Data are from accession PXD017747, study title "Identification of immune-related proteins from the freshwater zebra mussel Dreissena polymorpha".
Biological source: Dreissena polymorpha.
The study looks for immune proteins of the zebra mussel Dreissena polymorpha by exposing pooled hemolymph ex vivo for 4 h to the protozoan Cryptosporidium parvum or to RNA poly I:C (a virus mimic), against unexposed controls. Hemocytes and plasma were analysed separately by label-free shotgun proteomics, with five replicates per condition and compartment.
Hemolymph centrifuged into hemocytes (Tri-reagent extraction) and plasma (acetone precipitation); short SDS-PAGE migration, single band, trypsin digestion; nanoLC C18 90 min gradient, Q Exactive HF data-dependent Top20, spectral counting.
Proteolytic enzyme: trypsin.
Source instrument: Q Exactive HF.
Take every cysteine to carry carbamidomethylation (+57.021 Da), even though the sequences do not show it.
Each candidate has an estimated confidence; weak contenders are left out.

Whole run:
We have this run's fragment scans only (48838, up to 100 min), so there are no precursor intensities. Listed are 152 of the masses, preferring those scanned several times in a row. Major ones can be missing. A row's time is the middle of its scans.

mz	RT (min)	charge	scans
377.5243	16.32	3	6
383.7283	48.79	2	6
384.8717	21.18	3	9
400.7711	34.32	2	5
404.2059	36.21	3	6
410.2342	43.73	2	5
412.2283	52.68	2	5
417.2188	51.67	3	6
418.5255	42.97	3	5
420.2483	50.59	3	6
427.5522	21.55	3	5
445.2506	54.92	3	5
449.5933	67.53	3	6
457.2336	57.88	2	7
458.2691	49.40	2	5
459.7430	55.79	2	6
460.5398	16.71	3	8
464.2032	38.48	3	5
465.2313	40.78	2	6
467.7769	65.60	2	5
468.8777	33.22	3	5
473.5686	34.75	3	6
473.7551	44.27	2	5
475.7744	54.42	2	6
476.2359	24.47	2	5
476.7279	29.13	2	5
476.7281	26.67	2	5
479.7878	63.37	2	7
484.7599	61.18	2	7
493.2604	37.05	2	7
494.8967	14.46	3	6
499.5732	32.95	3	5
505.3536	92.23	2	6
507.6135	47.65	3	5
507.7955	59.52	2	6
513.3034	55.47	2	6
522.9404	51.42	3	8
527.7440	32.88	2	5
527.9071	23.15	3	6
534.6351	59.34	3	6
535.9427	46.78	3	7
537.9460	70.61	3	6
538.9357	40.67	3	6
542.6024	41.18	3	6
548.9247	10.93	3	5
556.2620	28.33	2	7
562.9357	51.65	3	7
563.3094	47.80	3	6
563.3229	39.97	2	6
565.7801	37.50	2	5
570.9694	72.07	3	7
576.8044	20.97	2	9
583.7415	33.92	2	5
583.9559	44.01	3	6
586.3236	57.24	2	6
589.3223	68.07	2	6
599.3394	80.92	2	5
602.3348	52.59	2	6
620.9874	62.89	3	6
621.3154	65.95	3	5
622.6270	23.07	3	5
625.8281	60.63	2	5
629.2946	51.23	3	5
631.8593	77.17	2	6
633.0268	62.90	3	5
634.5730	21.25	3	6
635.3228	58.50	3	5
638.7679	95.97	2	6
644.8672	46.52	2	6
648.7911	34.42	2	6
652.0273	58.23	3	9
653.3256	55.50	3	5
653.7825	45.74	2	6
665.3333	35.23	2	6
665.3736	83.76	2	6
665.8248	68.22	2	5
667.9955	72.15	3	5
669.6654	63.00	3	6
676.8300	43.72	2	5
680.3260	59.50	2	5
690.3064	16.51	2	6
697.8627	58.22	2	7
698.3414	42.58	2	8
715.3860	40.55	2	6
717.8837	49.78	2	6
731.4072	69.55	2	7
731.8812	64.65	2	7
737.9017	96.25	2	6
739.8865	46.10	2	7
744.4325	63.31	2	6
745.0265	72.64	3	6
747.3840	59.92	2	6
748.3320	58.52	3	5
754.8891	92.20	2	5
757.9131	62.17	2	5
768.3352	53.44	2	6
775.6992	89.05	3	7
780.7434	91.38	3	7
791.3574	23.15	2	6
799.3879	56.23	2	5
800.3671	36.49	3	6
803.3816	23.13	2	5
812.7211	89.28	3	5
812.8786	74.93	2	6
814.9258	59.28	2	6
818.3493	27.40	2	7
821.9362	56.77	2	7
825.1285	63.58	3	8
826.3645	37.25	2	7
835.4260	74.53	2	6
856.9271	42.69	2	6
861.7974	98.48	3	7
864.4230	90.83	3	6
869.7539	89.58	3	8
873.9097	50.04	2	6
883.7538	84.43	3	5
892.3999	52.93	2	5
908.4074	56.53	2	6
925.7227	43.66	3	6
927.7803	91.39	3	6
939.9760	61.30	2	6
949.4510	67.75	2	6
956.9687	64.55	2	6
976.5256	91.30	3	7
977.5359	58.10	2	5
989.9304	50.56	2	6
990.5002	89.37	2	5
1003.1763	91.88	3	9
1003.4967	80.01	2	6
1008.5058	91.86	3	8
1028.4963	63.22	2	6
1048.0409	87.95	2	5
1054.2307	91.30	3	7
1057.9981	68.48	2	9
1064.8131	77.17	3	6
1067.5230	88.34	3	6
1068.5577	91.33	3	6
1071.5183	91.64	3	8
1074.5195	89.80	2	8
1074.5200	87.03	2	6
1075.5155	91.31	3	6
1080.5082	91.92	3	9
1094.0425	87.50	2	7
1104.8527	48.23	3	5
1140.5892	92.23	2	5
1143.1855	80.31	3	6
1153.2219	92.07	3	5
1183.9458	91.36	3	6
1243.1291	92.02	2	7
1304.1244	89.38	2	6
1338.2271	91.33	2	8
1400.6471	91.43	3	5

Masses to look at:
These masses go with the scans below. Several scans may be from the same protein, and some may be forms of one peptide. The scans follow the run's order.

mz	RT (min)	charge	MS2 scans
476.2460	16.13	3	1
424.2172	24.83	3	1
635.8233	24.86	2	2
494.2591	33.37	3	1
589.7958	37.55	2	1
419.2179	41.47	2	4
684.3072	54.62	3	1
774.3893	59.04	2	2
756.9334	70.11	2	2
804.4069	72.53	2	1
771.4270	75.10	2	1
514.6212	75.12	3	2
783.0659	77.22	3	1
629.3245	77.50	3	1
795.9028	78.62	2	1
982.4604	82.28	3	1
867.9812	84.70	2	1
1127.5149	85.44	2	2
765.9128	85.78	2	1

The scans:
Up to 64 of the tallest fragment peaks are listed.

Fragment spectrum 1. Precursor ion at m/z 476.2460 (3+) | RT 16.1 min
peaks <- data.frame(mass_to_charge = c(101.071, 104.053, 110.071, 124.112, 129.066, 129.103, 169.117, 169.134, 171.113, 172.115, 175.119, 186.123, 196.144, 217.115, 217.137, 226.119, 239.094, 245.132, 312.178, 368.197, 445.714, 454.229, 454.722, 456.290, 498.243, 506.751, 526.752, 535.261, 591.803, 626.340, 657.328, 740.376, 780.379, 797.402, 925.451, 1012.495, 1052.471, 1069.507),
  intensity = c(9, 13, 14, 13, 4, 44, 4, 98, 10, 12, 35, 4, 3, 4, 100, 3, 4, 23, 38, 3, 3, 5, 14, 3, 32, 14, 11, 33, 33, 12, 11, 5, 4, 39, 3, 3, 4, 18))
Matched peaks:
101.071  immonium Q
104.053  immonium M
110.071  immonium H
171.113  int. LG
175.119  y1
186.123  int. KG
217.137  a2
245.132  b2
312.178  y2
454.229  y8-18^2+
454.722  y8-17^2+
498.243  y4
506.751  y9^2+
526.752  y10-17^2+
535.261  y10^2+
591.803  y11^2+
626.340  y5
657.328  y12^2+
740.376  y6
780.379  y7-17
797.402  y7
1012.495  y9
1069.507  y10
ID: IMLGSQGNKGEHR
ID confidence: confident, 99%
Competing matches: none found
Protein: Uncharacterized protein (DPMN_186528, A0A9D4DNF8)

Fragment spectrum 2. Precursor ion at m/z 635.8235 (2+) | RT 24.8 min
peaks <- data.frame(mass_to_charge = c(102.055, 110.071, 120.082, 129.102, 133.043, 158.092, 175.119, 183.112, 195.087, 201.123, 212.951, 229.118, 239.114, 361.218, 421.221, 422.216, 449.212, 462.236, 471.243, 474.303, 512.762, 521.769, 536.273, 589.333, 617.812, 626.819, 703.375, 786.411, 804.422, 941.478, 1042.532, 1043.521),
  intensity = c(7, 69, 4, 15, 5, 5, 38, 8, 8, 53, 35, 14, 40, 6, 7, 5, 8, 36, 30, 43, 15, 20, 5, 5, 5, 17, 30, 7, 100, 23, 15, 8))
Matched peaks:
102.055  a1
110.071  immonium H
158.092  y1-17
175.119  y1
201.123  a2
229.118  b2
239.114  int. TH
361.218  y3
449.212  b4-18
462.236  y8-18^2+
471.243  y8^2+
474.303  y4
512.762  y9-18^2+
521.769  y9^2+
589.333  y5
626.819  precursor-18^2+
703.375  y6
786.411  y7-18
804.422  y7
941.478  y8
1042.532  y9
ID: EVTHTNDLSVR
ID confidence: confident, 99%
Competing matches: none found
Protein: Uncharacterized protein (DPMN_186528, A0A9D4DNF8)

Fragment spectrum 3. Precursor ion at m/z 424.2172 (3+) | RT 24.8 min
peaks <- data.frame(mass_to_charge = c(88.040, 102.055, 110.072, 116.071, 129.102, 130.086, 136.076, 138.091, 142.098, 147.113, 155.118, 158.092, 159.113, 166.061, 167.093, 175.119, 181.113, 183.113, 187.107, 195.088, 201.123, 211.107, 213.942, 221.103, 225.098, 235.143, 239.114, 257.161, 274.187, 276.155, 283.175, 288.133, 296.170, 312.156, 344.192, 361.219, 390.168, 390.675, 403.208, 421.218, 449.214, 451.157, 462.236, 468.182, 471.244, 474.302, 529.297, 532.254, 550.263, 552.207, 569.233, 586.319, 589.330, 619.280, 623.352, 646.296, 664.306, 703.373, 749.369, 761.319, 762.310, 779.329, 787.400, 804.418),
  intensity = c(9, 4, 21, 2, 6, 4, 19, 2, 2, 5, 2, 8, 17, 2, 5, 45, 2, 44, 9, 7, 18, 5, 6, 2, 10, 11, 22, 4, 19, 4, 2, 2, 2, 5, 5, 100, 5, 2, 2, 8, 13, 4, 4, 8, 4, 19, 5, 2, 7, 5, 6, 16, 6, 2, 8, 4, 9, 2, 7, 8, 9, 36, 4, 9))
Same neutral mass as scan 2, at another charge and at about the same time. Recurring here: that scan's y1, y3, y4, y5, y6, y7 and y8^2+.
Matched peaks:
88.040  immonium D
102.055  a1
110.072  immonium H
158.092  y1-17
159.113  int. SV-28
175.119  y1
181.113  y3^2+
187.107  int. SV
201.123  a2
211.107  b2-18
221.103  int. TH-18
239.114  int. TH
257.161  y2-17
274.187  y2
312.156  b3-18
344.192  y3-17
361.219  y3
390.168  b7-18^2+
449.214  b4-18
462.236  y8-18^2+
468.182  int. HTND
471.244  y8^2+
474.302  y4
550.263  b5-18
589.330  y5
664.306  b6-18
703.373  y6
779.329  b7-18
787.400  y7-17
804.418  y7
ID: EVTHTNDLSVR
ID confidence: confident, 99%
Competing matches: none found
Protein: Uncharacterized protein (DPMN_186528, A0A9D4DNF8)

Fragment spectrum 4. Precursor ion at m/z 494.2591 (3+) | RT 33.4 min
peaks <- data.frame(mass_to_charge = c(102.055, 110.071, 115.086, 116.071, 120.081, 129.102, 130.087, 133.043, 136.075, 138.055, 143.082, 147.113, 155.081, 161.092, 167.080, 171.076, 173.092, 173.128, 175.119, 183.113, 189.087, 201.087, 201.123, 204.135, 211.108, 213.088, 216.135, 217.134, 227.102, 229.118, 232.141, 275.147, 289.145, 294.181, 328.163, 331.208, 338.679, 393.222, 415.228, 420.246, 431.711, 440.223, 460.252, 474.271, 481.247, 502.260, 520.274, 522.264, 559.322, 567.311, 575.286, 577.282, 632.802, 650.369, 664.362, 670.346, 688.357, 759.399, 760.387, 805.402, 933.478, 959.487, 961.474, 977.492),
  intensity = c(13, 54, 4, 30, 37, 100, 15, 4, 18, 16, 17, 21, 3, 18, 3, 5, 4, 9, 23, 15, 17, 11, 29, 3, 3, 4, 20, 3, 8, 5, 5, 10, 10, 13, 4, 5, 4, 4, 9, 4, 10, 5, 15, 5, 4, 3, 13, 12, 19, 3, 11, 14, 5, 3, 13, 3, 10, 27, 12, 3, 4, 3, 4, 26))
Matched peaks:
102.055  immonium E
110.071  immonium H
120.081  immonium F
129.102  y1-18
130.087  y1-17
147.113  y1
289.145  b5^2+
294.181  y2
338.679  b6^2+
431.711  b8^2+
440.223  b4
481.247  b9^2+
502.260  y4-18
520.274  y4
577.282  b5
961.474  b9
ID: RPGEHVEGVPEFK
ID confidence: fairly confident, 90%
Competing matches: none found
Protein: Peptidase M14 domain-containing protein (DPMN_026646, A0A9D4REI5)
Apparently also in the isolation window: STVSKPDTPFTTAK (3+, m/z 493.93): b2 189.087, y4 420.246, y5 567.311, y6 664.362, y9 977.492

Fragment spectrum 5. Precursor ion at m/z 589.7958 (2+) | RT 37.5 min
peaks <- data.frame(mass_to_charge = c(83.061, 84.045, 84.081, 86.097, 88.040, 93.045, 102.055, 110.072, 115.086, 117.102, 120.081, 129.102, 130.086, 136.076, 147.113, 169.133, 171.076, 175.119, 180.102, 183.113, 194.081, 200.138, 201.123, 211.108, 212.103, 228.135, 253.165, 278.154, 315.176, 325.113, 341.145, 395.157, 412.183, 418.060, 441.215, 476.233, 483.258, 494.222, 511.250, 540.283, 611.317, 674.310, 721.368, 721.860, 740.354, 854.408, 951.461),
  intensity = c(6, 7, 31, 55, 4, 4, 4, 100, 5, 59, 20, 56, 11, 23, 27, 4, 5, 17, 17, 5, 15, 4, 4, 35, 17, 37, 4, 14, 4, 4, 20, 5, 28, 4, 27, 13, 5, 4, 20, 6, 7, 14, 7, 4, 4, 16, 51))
Matched peaks:
84.045  immonium E-18
84.081  immonium K-17
102.055  immonium E
129.102  y1-18
130.086  y1-17
136.076  immonium Y
147.113  y1
200.138  a2
211.108  b2-17
228.135  b2
278.154  y2
341.145  int. PNE
412.183  int. PNEA
441.215  y3
476.233  y8^2+
511.250  int. PNEAV
540.283  y4
611.317  y5
674.310  int. PNEAVY
740.354  y6
854.408  y7
951.461  y8
ID: VQPNEAVYMK
ID confidence: confident, 99%
Competing matches: none found
Protein: Glucose-6-phosphate 1-dehydrogenase (DPMN_018013, A0A9D4NGH1)

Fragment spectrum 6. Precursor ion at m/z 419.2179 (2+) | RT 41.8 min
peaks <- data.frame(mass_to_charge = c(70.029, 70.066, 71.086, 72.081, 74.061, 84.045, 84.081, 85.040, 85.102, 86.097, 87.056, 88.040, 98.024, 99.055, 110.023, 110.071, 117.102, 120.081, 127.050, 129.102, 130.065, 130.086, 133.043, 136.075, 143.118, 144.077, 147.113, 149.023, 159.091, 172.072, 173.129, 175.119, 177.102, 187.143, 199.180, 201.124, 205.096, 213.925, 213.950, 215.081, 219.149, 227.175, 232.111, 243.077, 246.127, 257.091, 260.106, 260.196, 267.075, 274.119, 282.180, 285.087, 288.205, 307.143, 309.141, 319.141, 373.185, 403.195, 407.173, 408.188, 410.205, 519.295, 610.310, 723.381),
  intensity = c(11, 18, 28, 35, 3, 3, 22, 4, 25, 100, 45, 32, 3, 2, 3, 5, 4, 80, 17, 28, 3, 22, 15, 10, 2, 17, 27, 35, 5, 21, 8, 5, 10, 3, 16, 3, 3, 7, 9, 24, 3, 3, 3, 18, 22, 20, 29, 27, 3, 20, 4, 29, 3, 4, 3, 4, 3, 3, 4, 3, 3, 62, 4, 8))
Matched peaks:
72.081  immonium V
84.081  immonium K-17
86.097  immonium L/I
87.056  a1
120.081  immonium F
129.102  y1-18
130.086  y1-17
133.043  immonium C(cam)
144.077  a2
147.113  y1
172.072  b2
177.102  int. GF-28
205.096  int. GF
232.111  int. VC-28
246.127  int. CI-28
260.106  int. VC
260.196  y2
274.119  int. CI
319.141  b3
403.195  y3-17
407.173  int. FVC
519.295  y4
723.381  y6
ID: NGFVCIK
ID confidence: fairly confident, 90%
Competing matches: none found
Protein: Translation initiation factor 5A-like N-terminal domain-containing protein (DPMN_101013, A0A9D4R7Y2)

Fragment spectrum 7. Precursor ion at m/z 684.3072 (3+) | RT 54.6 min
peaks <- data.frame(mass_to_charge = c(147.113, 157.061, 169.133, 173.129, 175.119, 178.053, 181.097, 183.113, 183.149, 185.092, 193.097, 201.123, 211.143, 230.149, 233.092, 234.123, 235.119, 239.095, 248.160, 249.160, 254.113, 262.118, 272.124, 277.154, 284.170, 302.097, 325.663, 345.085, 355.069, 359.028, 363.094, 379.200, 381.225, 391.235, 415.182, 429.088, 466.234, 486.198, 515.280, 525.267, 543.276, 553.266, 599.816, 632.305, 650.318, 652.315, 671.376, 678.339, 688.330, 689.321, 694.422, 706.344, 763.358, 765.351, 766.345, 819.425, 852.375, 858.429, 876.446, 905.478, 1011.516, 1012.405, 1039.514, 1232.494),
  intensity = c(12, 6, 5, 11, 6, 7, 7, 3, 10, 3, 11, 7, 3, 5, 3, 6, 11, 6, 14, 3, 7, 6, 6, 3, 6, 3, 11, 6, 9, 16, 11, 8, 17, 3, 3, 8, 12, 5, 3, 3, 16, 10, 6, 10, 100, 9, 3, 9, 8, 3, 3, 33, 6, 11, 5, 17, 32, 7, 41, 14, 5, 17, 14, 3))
Matched peaks:
147.113  y1
181.097  y3-18^2+
185.092  int. PS
230.149  y2-18
248.160  y2
249.160  int. LY-28
254.113  int. PSS-18
272.124  int. PSS
277.154  int. LY
302.097  int. GDE
325.663  y6^2+
345.085  int. CSD-18
363.094  int. CSD
379.200  y3
415.182  int. GDEL
466.234  y4
515.280  a5
525.267  b5-18
543.276  b5
553.266  y5
632.305  y6-18
650.318  y6
688.330  b6-18
689.321  b6-17
706.344  b6
765.351  y7
819.425  b7
852.375  y8
858.429  b8-18
876.446  b8
1011.516  a9
1012.405  y9
1039.514  b9
1232.494  y11
ID: KGDELYLGYCSDPSSMTK
ID confidence: confident, 99%
Competing matches: none found
Protein: Uncharacterized protein (DPMN_186528, A0A9D4DNF8)

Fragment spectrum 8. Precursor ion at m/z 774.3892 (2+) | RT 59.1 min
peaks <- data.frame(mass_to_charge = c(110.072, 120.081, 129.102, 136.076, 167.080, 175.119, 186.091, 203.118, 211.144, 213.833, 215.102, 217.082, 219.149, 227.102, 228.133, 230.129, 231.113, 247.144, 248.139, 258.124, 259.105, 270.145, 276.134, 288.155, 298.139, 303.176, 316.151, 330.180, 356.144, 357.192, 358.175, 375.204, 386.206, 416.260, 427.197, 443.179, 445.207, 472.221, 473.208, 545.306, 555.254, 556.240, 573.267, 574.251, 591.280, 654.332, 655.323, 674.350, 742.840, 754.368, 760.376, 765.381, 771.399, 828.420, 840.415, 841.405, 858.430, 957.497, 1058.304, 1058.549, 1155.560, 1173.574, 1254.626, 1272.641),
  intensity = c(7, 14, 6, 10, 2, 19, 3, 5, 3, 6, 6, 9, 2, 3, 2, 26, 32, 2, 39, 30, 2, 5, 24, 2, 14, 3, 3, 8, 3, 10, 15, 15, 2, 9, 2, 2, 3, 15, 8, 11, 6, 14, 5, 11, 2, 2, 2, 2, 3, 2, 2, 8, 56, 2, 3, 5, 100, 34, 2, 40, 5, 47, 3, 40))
Matched peaks:
120.081  immonium F
175.119  y1
215.102  int. VD
217.082  int. DT
219.149  int. FV-28
227.102  int. PE
247.144  int. FV
248.139  a2
258.124  b2-18
259.105  b2-17
270.145  int. TVS-18
276.134  b2
288.155  int. TVS
298.139  int. VDT-18
303.176  y2
316.151  int. VDT
356.144  int. PEE
357.192  b3-18
358.175  b3-17
375.204  b3
386.206  y6^2+
416.260  y3
443.179  int. SPEE
472.221  b4-18
473.208  b4-17
545.306  y4
573.267  b5-18
574.251  b5-17
591.280  b5
674.350  y5
754.368  y6-17
765.381  precursor-18^2+
771.399  y6
840.415  y7-18
841.405  y7-17
858.430  y7
957.497  y8
1058.549  y9
1155.560  y10-18
1173.574  y10
1254.626  y11-18
1272.641  y11
ID: QFVDTVSPEELQR
ID confidence: confident, 99%
Competing matches: none found
Protein: Uncharacterized protein (DPMN_186528, A0A9D4DNF8)

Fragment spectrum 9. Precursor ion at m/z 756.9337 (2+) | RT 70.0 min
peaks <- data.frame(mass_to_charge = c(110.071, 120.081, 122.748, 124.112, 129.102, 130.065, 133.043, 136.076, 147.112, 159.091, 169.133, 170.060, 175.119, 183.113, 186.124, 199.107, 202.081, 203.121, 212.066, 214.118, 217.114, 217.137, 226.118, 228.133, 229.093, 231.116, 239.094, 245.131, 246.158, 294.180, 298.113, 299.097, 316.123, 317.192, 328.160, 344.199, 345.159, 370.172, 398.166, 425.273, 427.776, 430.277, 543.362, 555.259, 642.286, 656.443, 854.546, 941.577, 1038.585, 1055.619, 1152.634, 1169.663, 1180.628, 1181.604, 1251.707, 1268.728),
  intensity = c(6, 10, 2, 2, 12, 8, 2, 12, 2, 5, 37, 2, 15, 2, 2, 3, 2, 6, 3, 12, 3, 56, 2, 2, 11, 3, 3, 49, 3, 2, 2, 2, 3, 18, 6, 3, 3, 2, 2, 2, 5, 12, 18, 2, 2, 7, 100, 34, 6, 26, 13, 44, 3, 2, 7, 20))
Matched peaks:
175.119  y1
186.124  int. VN-28
199.107  int. PT
202.081  int. NS
203.121  int. MV-28
214.118  int. VN
217.137  a2
229.093  int. NN
231.116  int. MV
245.131  b2
246.158  y2
298.113  int. NNS-18
316.123  int. NNS
317.192  y3
328.160  int. VNN
344.199  b3
345.159  int. MVN
425.273  int. PTIL
427.776  y8^2+
430.277  y4
543.362  y5
555.259  b5-17
642.286  b6-17
656.443  y6
854.546  y8
941.577  y9
1038.585  y10-17
1055.619  y10
1152.634  y11-17
1169.663  y11
1251.707  y12-17
1268.728  y12
ID: LMVNNSPTILIAAR
ID confidence: confident, 99%
Competing matches: none found
Protein: Uncharacterized protein (DPMN_186528, A0A9D4DNF8)

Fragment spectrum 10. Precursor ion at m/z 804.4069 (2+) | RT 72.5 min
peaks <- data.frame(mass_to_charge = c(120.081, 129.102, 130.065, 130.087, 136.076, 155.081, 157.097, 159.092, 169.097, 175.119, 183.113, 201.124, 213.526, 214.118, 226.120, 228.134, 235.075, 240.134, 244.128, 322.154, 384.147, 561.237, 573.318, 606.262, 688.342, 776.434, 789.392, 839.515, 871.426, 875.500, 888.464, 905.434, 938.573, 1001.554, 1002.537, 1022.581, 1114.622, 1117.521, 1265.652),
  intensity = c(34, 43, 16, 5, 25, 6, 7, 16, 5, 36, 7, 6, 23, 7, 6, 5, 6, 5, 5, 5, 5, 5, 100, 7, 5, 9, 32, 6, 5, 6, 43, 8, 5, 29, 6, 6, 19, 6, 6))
Matched peaks:
175.119  y1
183.113  int. VT-18
201.124  int. VT
235.075  int. SM(+15.99)
573.318  y5
606.262  b6
688.342  y6
789.392  y7
871.426  y8-17
888.464  y8
1001.554  y9
1114.622  y10
ID: SGNSM(+15.99)LLVTDPLGMR selected as M+1
ID confidence: confident, 99%
Competing matches: none found
Protein: Uncharacterized protein (DPMN_186528, A0A9D4DNF8)

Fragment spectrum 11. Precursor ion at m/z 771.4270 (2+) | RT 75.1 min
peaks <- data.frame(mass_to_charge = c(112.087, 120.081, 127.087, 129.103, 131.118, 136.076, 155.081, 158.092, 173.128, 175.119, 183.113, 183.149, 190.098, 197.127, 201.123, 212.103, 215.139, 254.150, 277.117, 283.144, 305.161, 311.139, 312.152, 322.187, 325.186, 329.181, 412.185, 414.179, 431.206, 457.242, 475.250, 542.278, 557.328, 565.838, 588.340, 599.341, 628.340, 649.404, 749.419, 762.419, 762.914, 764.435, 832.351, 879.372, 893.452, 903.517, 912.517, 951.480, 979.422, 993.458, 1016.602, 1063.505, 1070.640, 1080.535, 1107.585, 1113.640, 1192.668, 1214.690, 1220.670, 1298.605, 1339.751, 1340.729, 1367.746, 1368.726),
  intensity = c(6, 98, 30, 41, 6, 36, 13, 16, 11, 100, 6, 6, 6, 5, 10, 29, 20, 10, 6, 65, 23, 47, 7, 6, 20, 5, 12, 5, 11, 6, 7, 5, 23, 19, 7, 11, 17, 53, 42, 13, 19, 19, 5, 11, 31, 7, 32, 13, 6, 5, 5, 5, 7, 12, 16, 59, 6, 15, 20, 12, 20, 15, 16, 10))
Matched peaks:
112.087  immonium R-17
120.081  immonium F
136.076  immonium Y
158.092  y1-17
175.119  y1
197.127  int. TL-18
215.139  int. TL
283.144  a2
305.161  y2-17
311.139  b2
322.187  y2
412.185  b3
557.328  y9-17^2+
565.838  y9^2+
649.404  y5
762.419  precursor-18^2+
762.914  precursor-17^2+
764.435  y6
893.452  b7
1107.585  b9
1113.640  y9-17
1192.668  a10
1214.690  y10-17
1220.670  b10
1367.746  b11
ID: FYTPLRDTLLFR
ID confidence: confident, 99%
Competing matches: none found
Protein: Uncharacterized protein (DPMN_186528, A0A9D4DNF8)

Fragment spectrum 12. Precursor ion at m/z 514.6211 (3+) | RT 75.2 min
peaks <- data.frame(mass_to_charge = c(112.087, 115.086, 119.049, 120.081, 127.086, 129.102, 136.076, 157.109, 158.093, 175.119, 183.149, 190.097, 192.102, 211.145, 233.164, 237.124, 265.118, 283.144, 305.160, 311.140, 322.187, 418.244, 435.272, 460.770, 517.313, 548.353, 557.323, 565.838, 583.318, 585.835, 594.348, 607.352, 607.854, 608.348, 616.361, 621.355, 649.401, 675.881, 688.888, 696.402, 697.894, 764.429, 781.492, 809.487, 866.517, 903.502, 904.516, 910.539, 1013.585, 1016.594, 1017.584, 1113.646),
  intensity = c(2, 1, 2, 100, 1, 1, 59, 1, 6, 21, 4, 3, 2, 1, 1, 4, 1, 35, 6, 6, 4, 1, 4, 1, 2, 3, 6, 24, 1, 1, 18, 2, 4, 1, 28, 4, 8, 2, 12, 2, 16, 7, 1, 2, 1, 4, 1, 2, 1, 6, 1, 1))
Same neutral mass as scan 11, in a different charge state and at about the same time. The peaks in common include that scan's b2, y1, y2, y5, y6 and y9^2+.
Matched peaks:
112.087  immonium R-17
120.081  immonium F
136.076  immonium Y
157.109  y1-18
158.093  y1-17
175.119  y1
183.149  int. PL-28
211.145  int. PL
237.124  int. YT-28
265.118  int. YT
283.144  a2
305.160  y2-17
311.140  b2
322.187  y2
418.244  y3-17
435.272  y3
460.770  y7^2+
517.313  y8^2+
548.353  y4
557.323  y9-17^2+
565.838  y9^2+
583.318  int. PLRDT
607.352  y10-18^2+
607.854  y10-17^2+
616.361  y10^2+
649.401  y5
688.888  y11-18^2+
696.402  int. PLRDTL
697.894  y11^2+
764.429  y6
903.502  y7-17
1016.594  y8-17
1113.646  y9-17
ID: FYTPLRDTLLFR
ID confidence: confident, 99%
Competing matches: none found
Protein: Uncharacterized protein (DPMN_186528, A0A9D4DNF8)

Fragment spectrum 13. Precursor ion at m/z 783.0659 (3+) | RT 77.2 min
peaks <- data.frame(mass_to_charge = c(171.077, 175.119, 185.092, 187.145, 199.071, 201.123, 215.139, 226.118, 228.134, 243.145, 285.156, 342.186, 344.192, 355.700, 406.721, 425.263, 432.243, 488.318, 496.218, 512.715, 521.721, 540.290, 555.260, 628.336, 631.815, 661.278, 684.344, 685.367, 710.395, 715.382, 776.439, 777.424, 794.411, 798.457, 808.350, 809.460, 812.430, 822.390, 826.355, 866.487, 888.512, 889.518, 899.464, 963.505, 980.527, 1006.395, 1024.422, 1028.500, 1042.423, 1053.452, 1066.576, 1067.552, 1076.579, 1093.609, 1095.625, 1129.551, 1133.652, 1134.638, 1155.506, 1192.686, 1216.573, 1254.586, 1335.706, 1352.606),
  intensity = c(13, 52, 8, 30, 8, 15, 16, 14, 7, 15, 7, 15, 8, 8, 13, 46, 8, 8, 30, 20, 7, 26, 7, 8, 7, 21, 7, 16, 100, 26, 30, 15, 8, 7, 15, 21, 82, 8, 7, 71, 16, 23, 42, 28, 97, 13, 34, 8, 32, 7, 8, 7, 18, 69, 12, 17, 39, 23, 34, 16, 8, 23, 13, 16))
Matched peaks:
175.119  y1
201.123  int. SL
228.134  int. IN
285.156  int. ING
355.700  y6^2+
425.263  y3
512.715  b9-18^2+
521.721  b9^2+
540.290  y4
661.278  b6-18
684.344  b12^2+
710.395  y6
808.350  b7-18
809.460  y7
826.355  b7
866.487  y8
963.505  y9-17
980.527  y9
1024.422  b9-18
1042.423  b9
1076.579  y10-17
1093.609  y10
1155.506  b10
1192.686  y11
1254.586  b11
ID: EGFKGCFESLVINGVGIDLHR
ID confidence: confident, 99%
Competing matches: none found
Protein: Uncharacterized protein (DPMN_186528, A0A9D4DNF8)

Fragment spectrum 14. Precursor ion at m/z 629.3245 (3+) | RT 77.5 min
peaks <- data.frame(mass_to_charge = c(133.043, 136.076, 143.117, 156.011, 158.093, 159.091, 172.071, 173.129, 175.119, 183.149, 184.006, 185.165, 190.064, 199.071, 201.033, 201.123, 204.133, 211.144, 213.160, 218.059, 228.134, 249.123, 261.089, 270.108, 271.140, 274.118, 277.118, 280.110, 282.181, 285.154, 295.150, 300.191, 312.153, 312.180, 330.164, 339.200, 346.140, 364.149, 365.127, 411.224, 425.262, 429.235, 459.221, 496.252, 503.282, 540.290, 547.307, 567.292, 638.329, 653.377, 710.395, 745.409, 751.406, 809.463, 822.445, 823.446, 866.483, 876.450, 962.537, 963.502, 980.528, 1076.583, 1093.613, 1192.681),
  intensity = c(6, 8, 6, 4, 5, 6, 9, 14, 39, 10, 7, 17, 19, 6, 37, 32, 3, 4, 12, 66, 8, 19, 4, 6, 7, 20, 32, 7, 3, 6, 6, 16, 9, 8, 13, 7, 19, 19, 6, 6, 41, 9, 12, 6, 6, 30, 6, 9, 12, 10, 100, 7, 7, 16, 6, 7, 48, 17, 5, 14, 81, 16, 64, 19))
Relative to scan 13, this peptide measures about 461.22 Da lighter. The peaks in common include that scan's y3, y4, y6, y7, y8, y9, y10 and y11. Shifted by that mass: that scan's b7 to 365.127 (b3 here).
Matched peaks:
133.043  immonium C(cam)
158.093  y1-17
172.071  int. NG
173.129  int. SL-28
175.119  y1
185.165  int. LV-28
190.064  a2
201.123  int. SL
213.160  int. LV
218.059  b2
228.134  int. IN
249.123  int. FE-28
271.140  int. NGV
277.118  int. FE
282.181  int. SLV-18
285.154  int. ING
295.150  y2-17
300.191  int. SLV
312.153  int. ESL-18
312.180  y2
330.164  int. ESL
346.140  int. FES-18
364.149  int. FES
365.127  b3
425.262  y3
429.235  int. ESLV
540.290  y4
547.307  y10^2+
653.377  y5
710.395  y6
809.463  y7
866.483  y8
963.502  y9-17
980.528  y9
1076.583  y10-17
1093.613  y10
1192.681  y11
ID: GCFESLVINGVGIDLHR
ID confidence: confident, 99%
Competing matches: none found
Protein: Uncharacterized protein (DPMN_186528, A0A9D4DNF8)
Apparently also in the isolation window: STQDTVVAMQALAAYSAR (3+, m/z 628.32): y4 496.252, y5 567.292, y6 638.329, y7 751.406, y8 822.445

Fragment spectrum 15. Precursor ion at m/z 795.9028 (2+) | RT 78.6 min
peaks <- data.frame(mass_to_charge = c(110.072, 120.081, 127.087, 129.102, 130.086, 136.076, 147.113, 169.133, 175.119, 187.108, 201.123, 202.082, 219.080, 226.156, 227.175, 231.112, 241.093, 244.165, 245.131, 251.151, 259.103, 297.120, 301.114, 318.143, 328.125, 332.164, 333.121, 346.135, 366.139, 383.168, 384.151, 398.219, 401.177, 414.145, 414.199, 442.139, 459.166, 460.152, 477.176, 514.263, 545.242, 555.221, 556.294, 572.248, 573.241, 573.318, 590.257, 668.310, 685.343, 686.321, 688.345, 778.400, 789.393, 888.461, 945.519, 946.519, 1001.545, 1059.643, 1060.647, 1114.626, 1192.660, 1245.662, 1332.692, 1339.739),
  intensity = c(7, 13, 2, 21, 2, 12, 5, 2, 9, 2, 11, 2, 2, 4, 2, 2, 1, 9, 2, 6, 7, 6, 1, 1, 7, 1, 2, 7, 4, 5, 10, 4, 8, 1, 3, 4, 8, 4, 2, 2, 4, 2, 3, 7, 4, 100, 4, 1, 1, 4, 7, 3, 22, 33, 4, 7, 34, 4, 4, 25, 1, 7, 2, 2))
Matched peaks:
175.119  y1
201.123  int. VT
202.082  int. NS
219.080  int. SM
227.175  int. LL
231.112  a3
241.093  b3-18
245.131  int. ML
259.103  b3
318.143  a4
328.125  b4-18
332.164  int. SML
333.121  int. NSM
346.135  b4
459.166  b5-18
460.152  b5-17
477.176  b5
556.294  y5-17
572.248  b6-18
573.318  y5
590.257  b6
686.321  b7-17
688.345  y6
789.393  y7
888.461  y8
1001.545  y9
1114.626  y10
1245.662  y11
1332.692  y12
ID: SGNSMLLVTDPLGMR
ID confidence: confident, 99%
Competing matches: none found
Protein: Uncharacterized protein (DPMN_186528, A0A9D4DNF8)

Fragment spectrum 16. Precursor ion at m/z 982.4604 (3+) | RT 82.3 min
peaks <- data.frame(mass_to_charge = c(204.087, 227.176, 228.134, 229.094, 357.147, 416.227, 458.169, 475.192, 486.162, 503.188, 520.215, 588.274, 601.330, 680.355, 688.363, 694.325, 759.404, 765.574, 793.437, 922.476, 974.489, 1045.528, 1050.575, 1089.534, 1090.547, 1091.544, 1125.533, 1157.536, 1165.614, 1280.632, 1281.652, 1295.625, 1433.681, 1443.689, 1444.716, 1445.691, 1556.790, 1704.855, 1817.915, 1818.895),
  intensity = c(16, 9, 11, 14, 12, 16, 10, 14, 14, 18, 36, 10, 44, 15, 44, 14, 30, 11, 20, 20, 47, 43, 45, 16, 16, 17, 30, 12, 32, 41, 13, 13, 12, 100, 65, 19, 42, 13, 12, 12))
Matched peaks:
228.134  int. NL
229.094  int. NN
357.147  b4
503.188  b5-17
520.215  b5
680.355  y5
793.437  y6
922.476  y7
1050.575  y8
1165.614  y9
1280.632  y10
1443.689  y11
1556.790  y12
1817.915  y14
ID: GANNYIGYM(+15.99)QNFIYDDKEIFNLMR
ID confidence: fairly confident, 90%
Competing matches: none found
Protein: Uncharacterized protein (DPMN_186528, A0A9D4DNF8)

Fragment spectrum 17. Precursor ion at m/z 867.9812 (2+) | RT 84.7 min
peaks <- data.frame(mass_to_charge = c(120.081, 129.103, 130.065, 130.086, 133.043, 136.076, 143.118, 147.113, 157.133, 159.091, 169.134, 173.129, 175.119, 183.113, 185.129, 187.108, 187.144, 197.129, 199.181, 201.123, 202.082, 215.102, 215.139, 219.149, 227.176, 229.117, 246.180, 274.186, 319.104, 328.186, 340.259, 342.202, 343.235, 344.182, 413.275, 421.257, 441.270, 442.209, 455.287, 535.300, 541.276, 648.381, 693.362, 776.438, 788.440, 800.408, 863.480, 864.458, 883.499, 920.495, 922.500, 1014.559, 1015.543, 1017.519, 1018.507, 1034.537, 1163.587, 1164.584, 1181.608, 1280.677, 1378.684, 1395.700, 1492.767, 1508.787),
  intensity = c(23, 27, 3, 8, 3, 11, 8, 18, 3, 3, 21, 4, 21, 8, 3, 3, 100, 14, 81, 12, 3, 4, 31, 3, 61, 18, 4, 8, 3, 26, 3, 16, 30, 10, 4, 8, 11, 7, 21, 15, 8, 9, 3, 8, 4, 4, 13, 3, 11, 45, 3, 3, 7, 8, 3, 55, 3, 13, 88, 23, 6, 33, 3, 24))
Matched peaks:
120.081  immonium F
175.119  y1
187.108  int. DV-28
199.181  a2
201.123  int. LD-28
215.102  int. DV
227.176  b2
229.117  int. LD
274.186  y2
328.186  int. LDV
340.259  b3
342.202  int. ILD
421.257  y3
441.270  int. ILDV
455.287  b4
535.300  y4
648.381  y5
776.438  y6
863.480  y7
920.495  y8
1017.519  y9-17
1034.537  y9
1163.587  y10-18
1164.584  y10-17
1181.608  y10
1280.677  y11
1378.684  y12-17
1395.700  y12
1508.787  y13
ID: LILDVFNGSQINFVR
ID confidence: confident, 99%
Competing matches: none found
Protein: Glucose-6-phosphate 1-dehydrogenase (DPMN_018013, A0A9D4NGH1)

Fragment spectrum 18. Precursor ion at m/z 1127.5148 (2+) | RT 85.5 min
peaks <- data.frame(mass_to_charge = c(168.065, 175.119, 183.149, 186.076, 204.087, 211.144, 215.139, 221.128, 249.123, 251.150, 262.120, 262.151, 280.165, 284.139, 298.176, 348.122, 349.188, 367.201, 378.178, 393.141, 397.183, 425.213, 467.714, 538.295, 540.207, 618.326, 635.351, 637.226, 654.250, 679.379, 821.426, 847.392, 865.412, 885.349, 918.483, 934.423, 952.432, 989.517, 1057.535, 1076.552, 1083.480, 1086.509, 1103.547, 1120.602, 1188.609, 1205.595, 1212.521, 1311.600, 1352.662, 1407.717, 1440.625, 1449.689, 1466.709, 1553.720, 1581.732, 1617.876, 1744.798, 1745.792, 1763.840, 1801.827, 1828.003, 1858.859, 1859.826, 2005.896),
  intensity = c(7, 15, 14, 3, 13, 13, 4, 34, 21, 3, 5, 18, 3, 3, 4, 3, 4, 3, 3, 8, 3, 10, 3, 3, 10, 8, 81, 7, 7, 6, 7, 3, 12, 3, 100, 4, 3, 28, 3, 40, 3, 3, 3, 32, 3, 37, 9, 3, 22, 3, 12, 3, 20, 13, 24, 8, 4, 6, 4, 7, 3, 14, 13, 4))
Matched peaks:
175.119  y1
183.149  int. PL-28
211.144  int. PL
221.128  a2
249.123  b2
262.120  int. NF
262.151  y2
284.139  int. PW
378.178  b3-18
393.141  int. YDN
425.213  y3
538.295  y4
540.207  int. YDNF
618.326  y5-17
635.351  y5
821.426  y6
885.349  b8-17
918.483  y7
989.517  y8
1076.552  y9
1205.595  y10
1352.662  y11
1449.689  y12-17
1466.709  y12
1581.732  y13
1744.798  y14
1745.792  y14 isotope
1801.827  y15
2005.896  y17
ID: TFFGGYDNFESAPWPLYSR
ID confidence: confident, 99%
Competing matches: none found
Protein: Uncharacterized protein (DPMN_186528, A0A9D4DNF8)

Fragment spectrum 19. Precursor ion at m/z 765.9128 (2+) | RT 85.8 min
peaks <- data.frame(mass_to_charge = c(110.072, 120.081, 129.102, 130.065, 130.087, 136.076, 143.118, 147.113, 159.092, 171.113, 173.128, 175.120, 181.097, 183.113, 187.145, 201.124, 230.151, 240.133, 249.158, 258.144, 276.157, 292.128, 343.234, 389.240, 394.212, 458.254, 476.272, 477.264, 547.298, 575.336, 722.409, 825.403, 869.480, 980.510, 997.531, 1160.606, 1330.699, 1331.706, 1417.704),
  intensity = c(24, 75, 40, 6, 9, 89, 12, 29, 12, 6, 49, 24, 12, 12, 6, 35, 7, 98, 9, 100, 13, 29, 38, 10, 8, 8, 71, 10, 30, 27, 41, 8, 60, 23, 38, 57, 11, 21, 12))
Matched peaks:
120.081  immonium F
129.102  y1-18
130.087  y1-17
136.076  immonium Y
143.118  int. GL-28
147.113  y1
171.113  int. GL
173.128  a2
183.113  b2-18
201.124  b2
230.151  a3
240.133  b3-18
258.144  b3
276.157  y2
292.128  int. YQ
389.240  y3
394.212  int. FFV
458.254  y4-18
476.272  y4
575.336  y5
722.409  y6
869.480  y7
980.510  y8-17
997.531  y8
1160.606  y9
1330.699  y11
ID: ISGLYQFFVSIEK
ID confidence: confident, 99%
Competing matches: none found
Protein: Uncharacterized protein (DPMN_186528, A0A9D4DNF8)

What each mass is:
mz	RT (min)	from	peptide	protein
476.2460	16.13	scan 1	IMLGSQGNKGEHR	Uncharacterized protein (A0A9D4DNF8)
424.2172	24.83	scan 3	EVTHTNDLSVR	Uncharacterized protein (A0A9D4DNF8)
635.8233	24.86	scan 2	EVTHTNDLSVR	Uncharacterized protein (A0A9D4DNF8)
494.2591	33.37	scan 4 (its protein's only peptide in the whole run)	RPGEHVEGVPEFK	Peptidase M14 domain-containing protein (A0A9D4REI5) (rests on one peptide)
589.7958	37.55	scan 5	VQPNEAVYMK	Glucose-6-phosphate 1-dehydrogenase (A0A9D4NGH1)
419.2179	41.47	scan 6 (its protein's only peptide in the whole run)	NGFVCIK	Translation initiation factor 5A-like N-terminal domain-containing protein (A0A9D4R7Y2) (rests on one peptide)
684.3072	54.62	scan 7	KGDELYLGYCSDPSSMTK	Uncharacterized protein (A0A9D4DNF8)
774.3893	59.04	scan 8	QFVDTVSPEELQR	Uncharacterized protein (A0A9D4DNF8)
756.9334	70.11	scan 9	LMVNNSPTILIAAR	Uncharacterized protein (A0A9D4DNF8)
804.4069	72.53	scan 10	SGNSM(+15.99)LLVTDPLGMR selected as M+1	Uncharacterized protein (A0A9D4DNF8)
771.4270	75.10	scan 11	FYTPLRDTLLFR	Uncharacterized protein (A0A9D4DNF8)
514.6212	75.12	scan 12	FYTPLRDTLLFR	Uncharacterized protein (A0A9D4DNF8)
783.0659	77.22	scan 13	EGFKGCFESLVINGVGIDLHR	Uncharacterized protein (A0A9D4DNF8)
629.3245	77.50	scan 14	GCFESLVINGVGIDLHR	Uncharacterized protein (A0A9D4DNF8)
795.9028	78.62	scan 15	SGNSMLLVTDPLGMR	Uncharacterized protein (A0A9D4DNF8)
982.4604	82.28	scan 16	GANNYIGYM(+15.99)QNFIYDDKEIFNLMR	Uncharacterized protein (A0A9D4DNF8)
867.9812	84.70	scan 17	LILDVFNGSQINFVR	Glucose-6-phosphate 1-dehydrogenase (A0A9D4NGH1)
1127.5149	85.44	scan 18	TFFGGYDNFESAPWPLYSR	Uncharacterized protein (A0A9D4DNF8)
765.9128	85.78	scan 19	ISGLYQFFVSIEK	Uncharacterized protein (A0A9D4DNF8)

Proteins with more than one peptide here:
- Scans 1, 2, 3, 7, 8, 9, 10, 11, 12, 13, 14, 15, 16, 18 and 19: 12 peptides of Uncharacterized protein (DPMN_186528, A0A9D4DNF8). These scans cover residues 260-274, 359-371, 377-416, 491-513, 594-630, 923-935, 946-959 and 981-998 of its 1010 residues.
- Scans 5 and 17: 2 peptides of Glucose-6-phosphate 1-dehydrogenase (DPMN_018013, A0A9D4NGH1). These scans cover residues 404-413 and 450-464 of its 525 residues.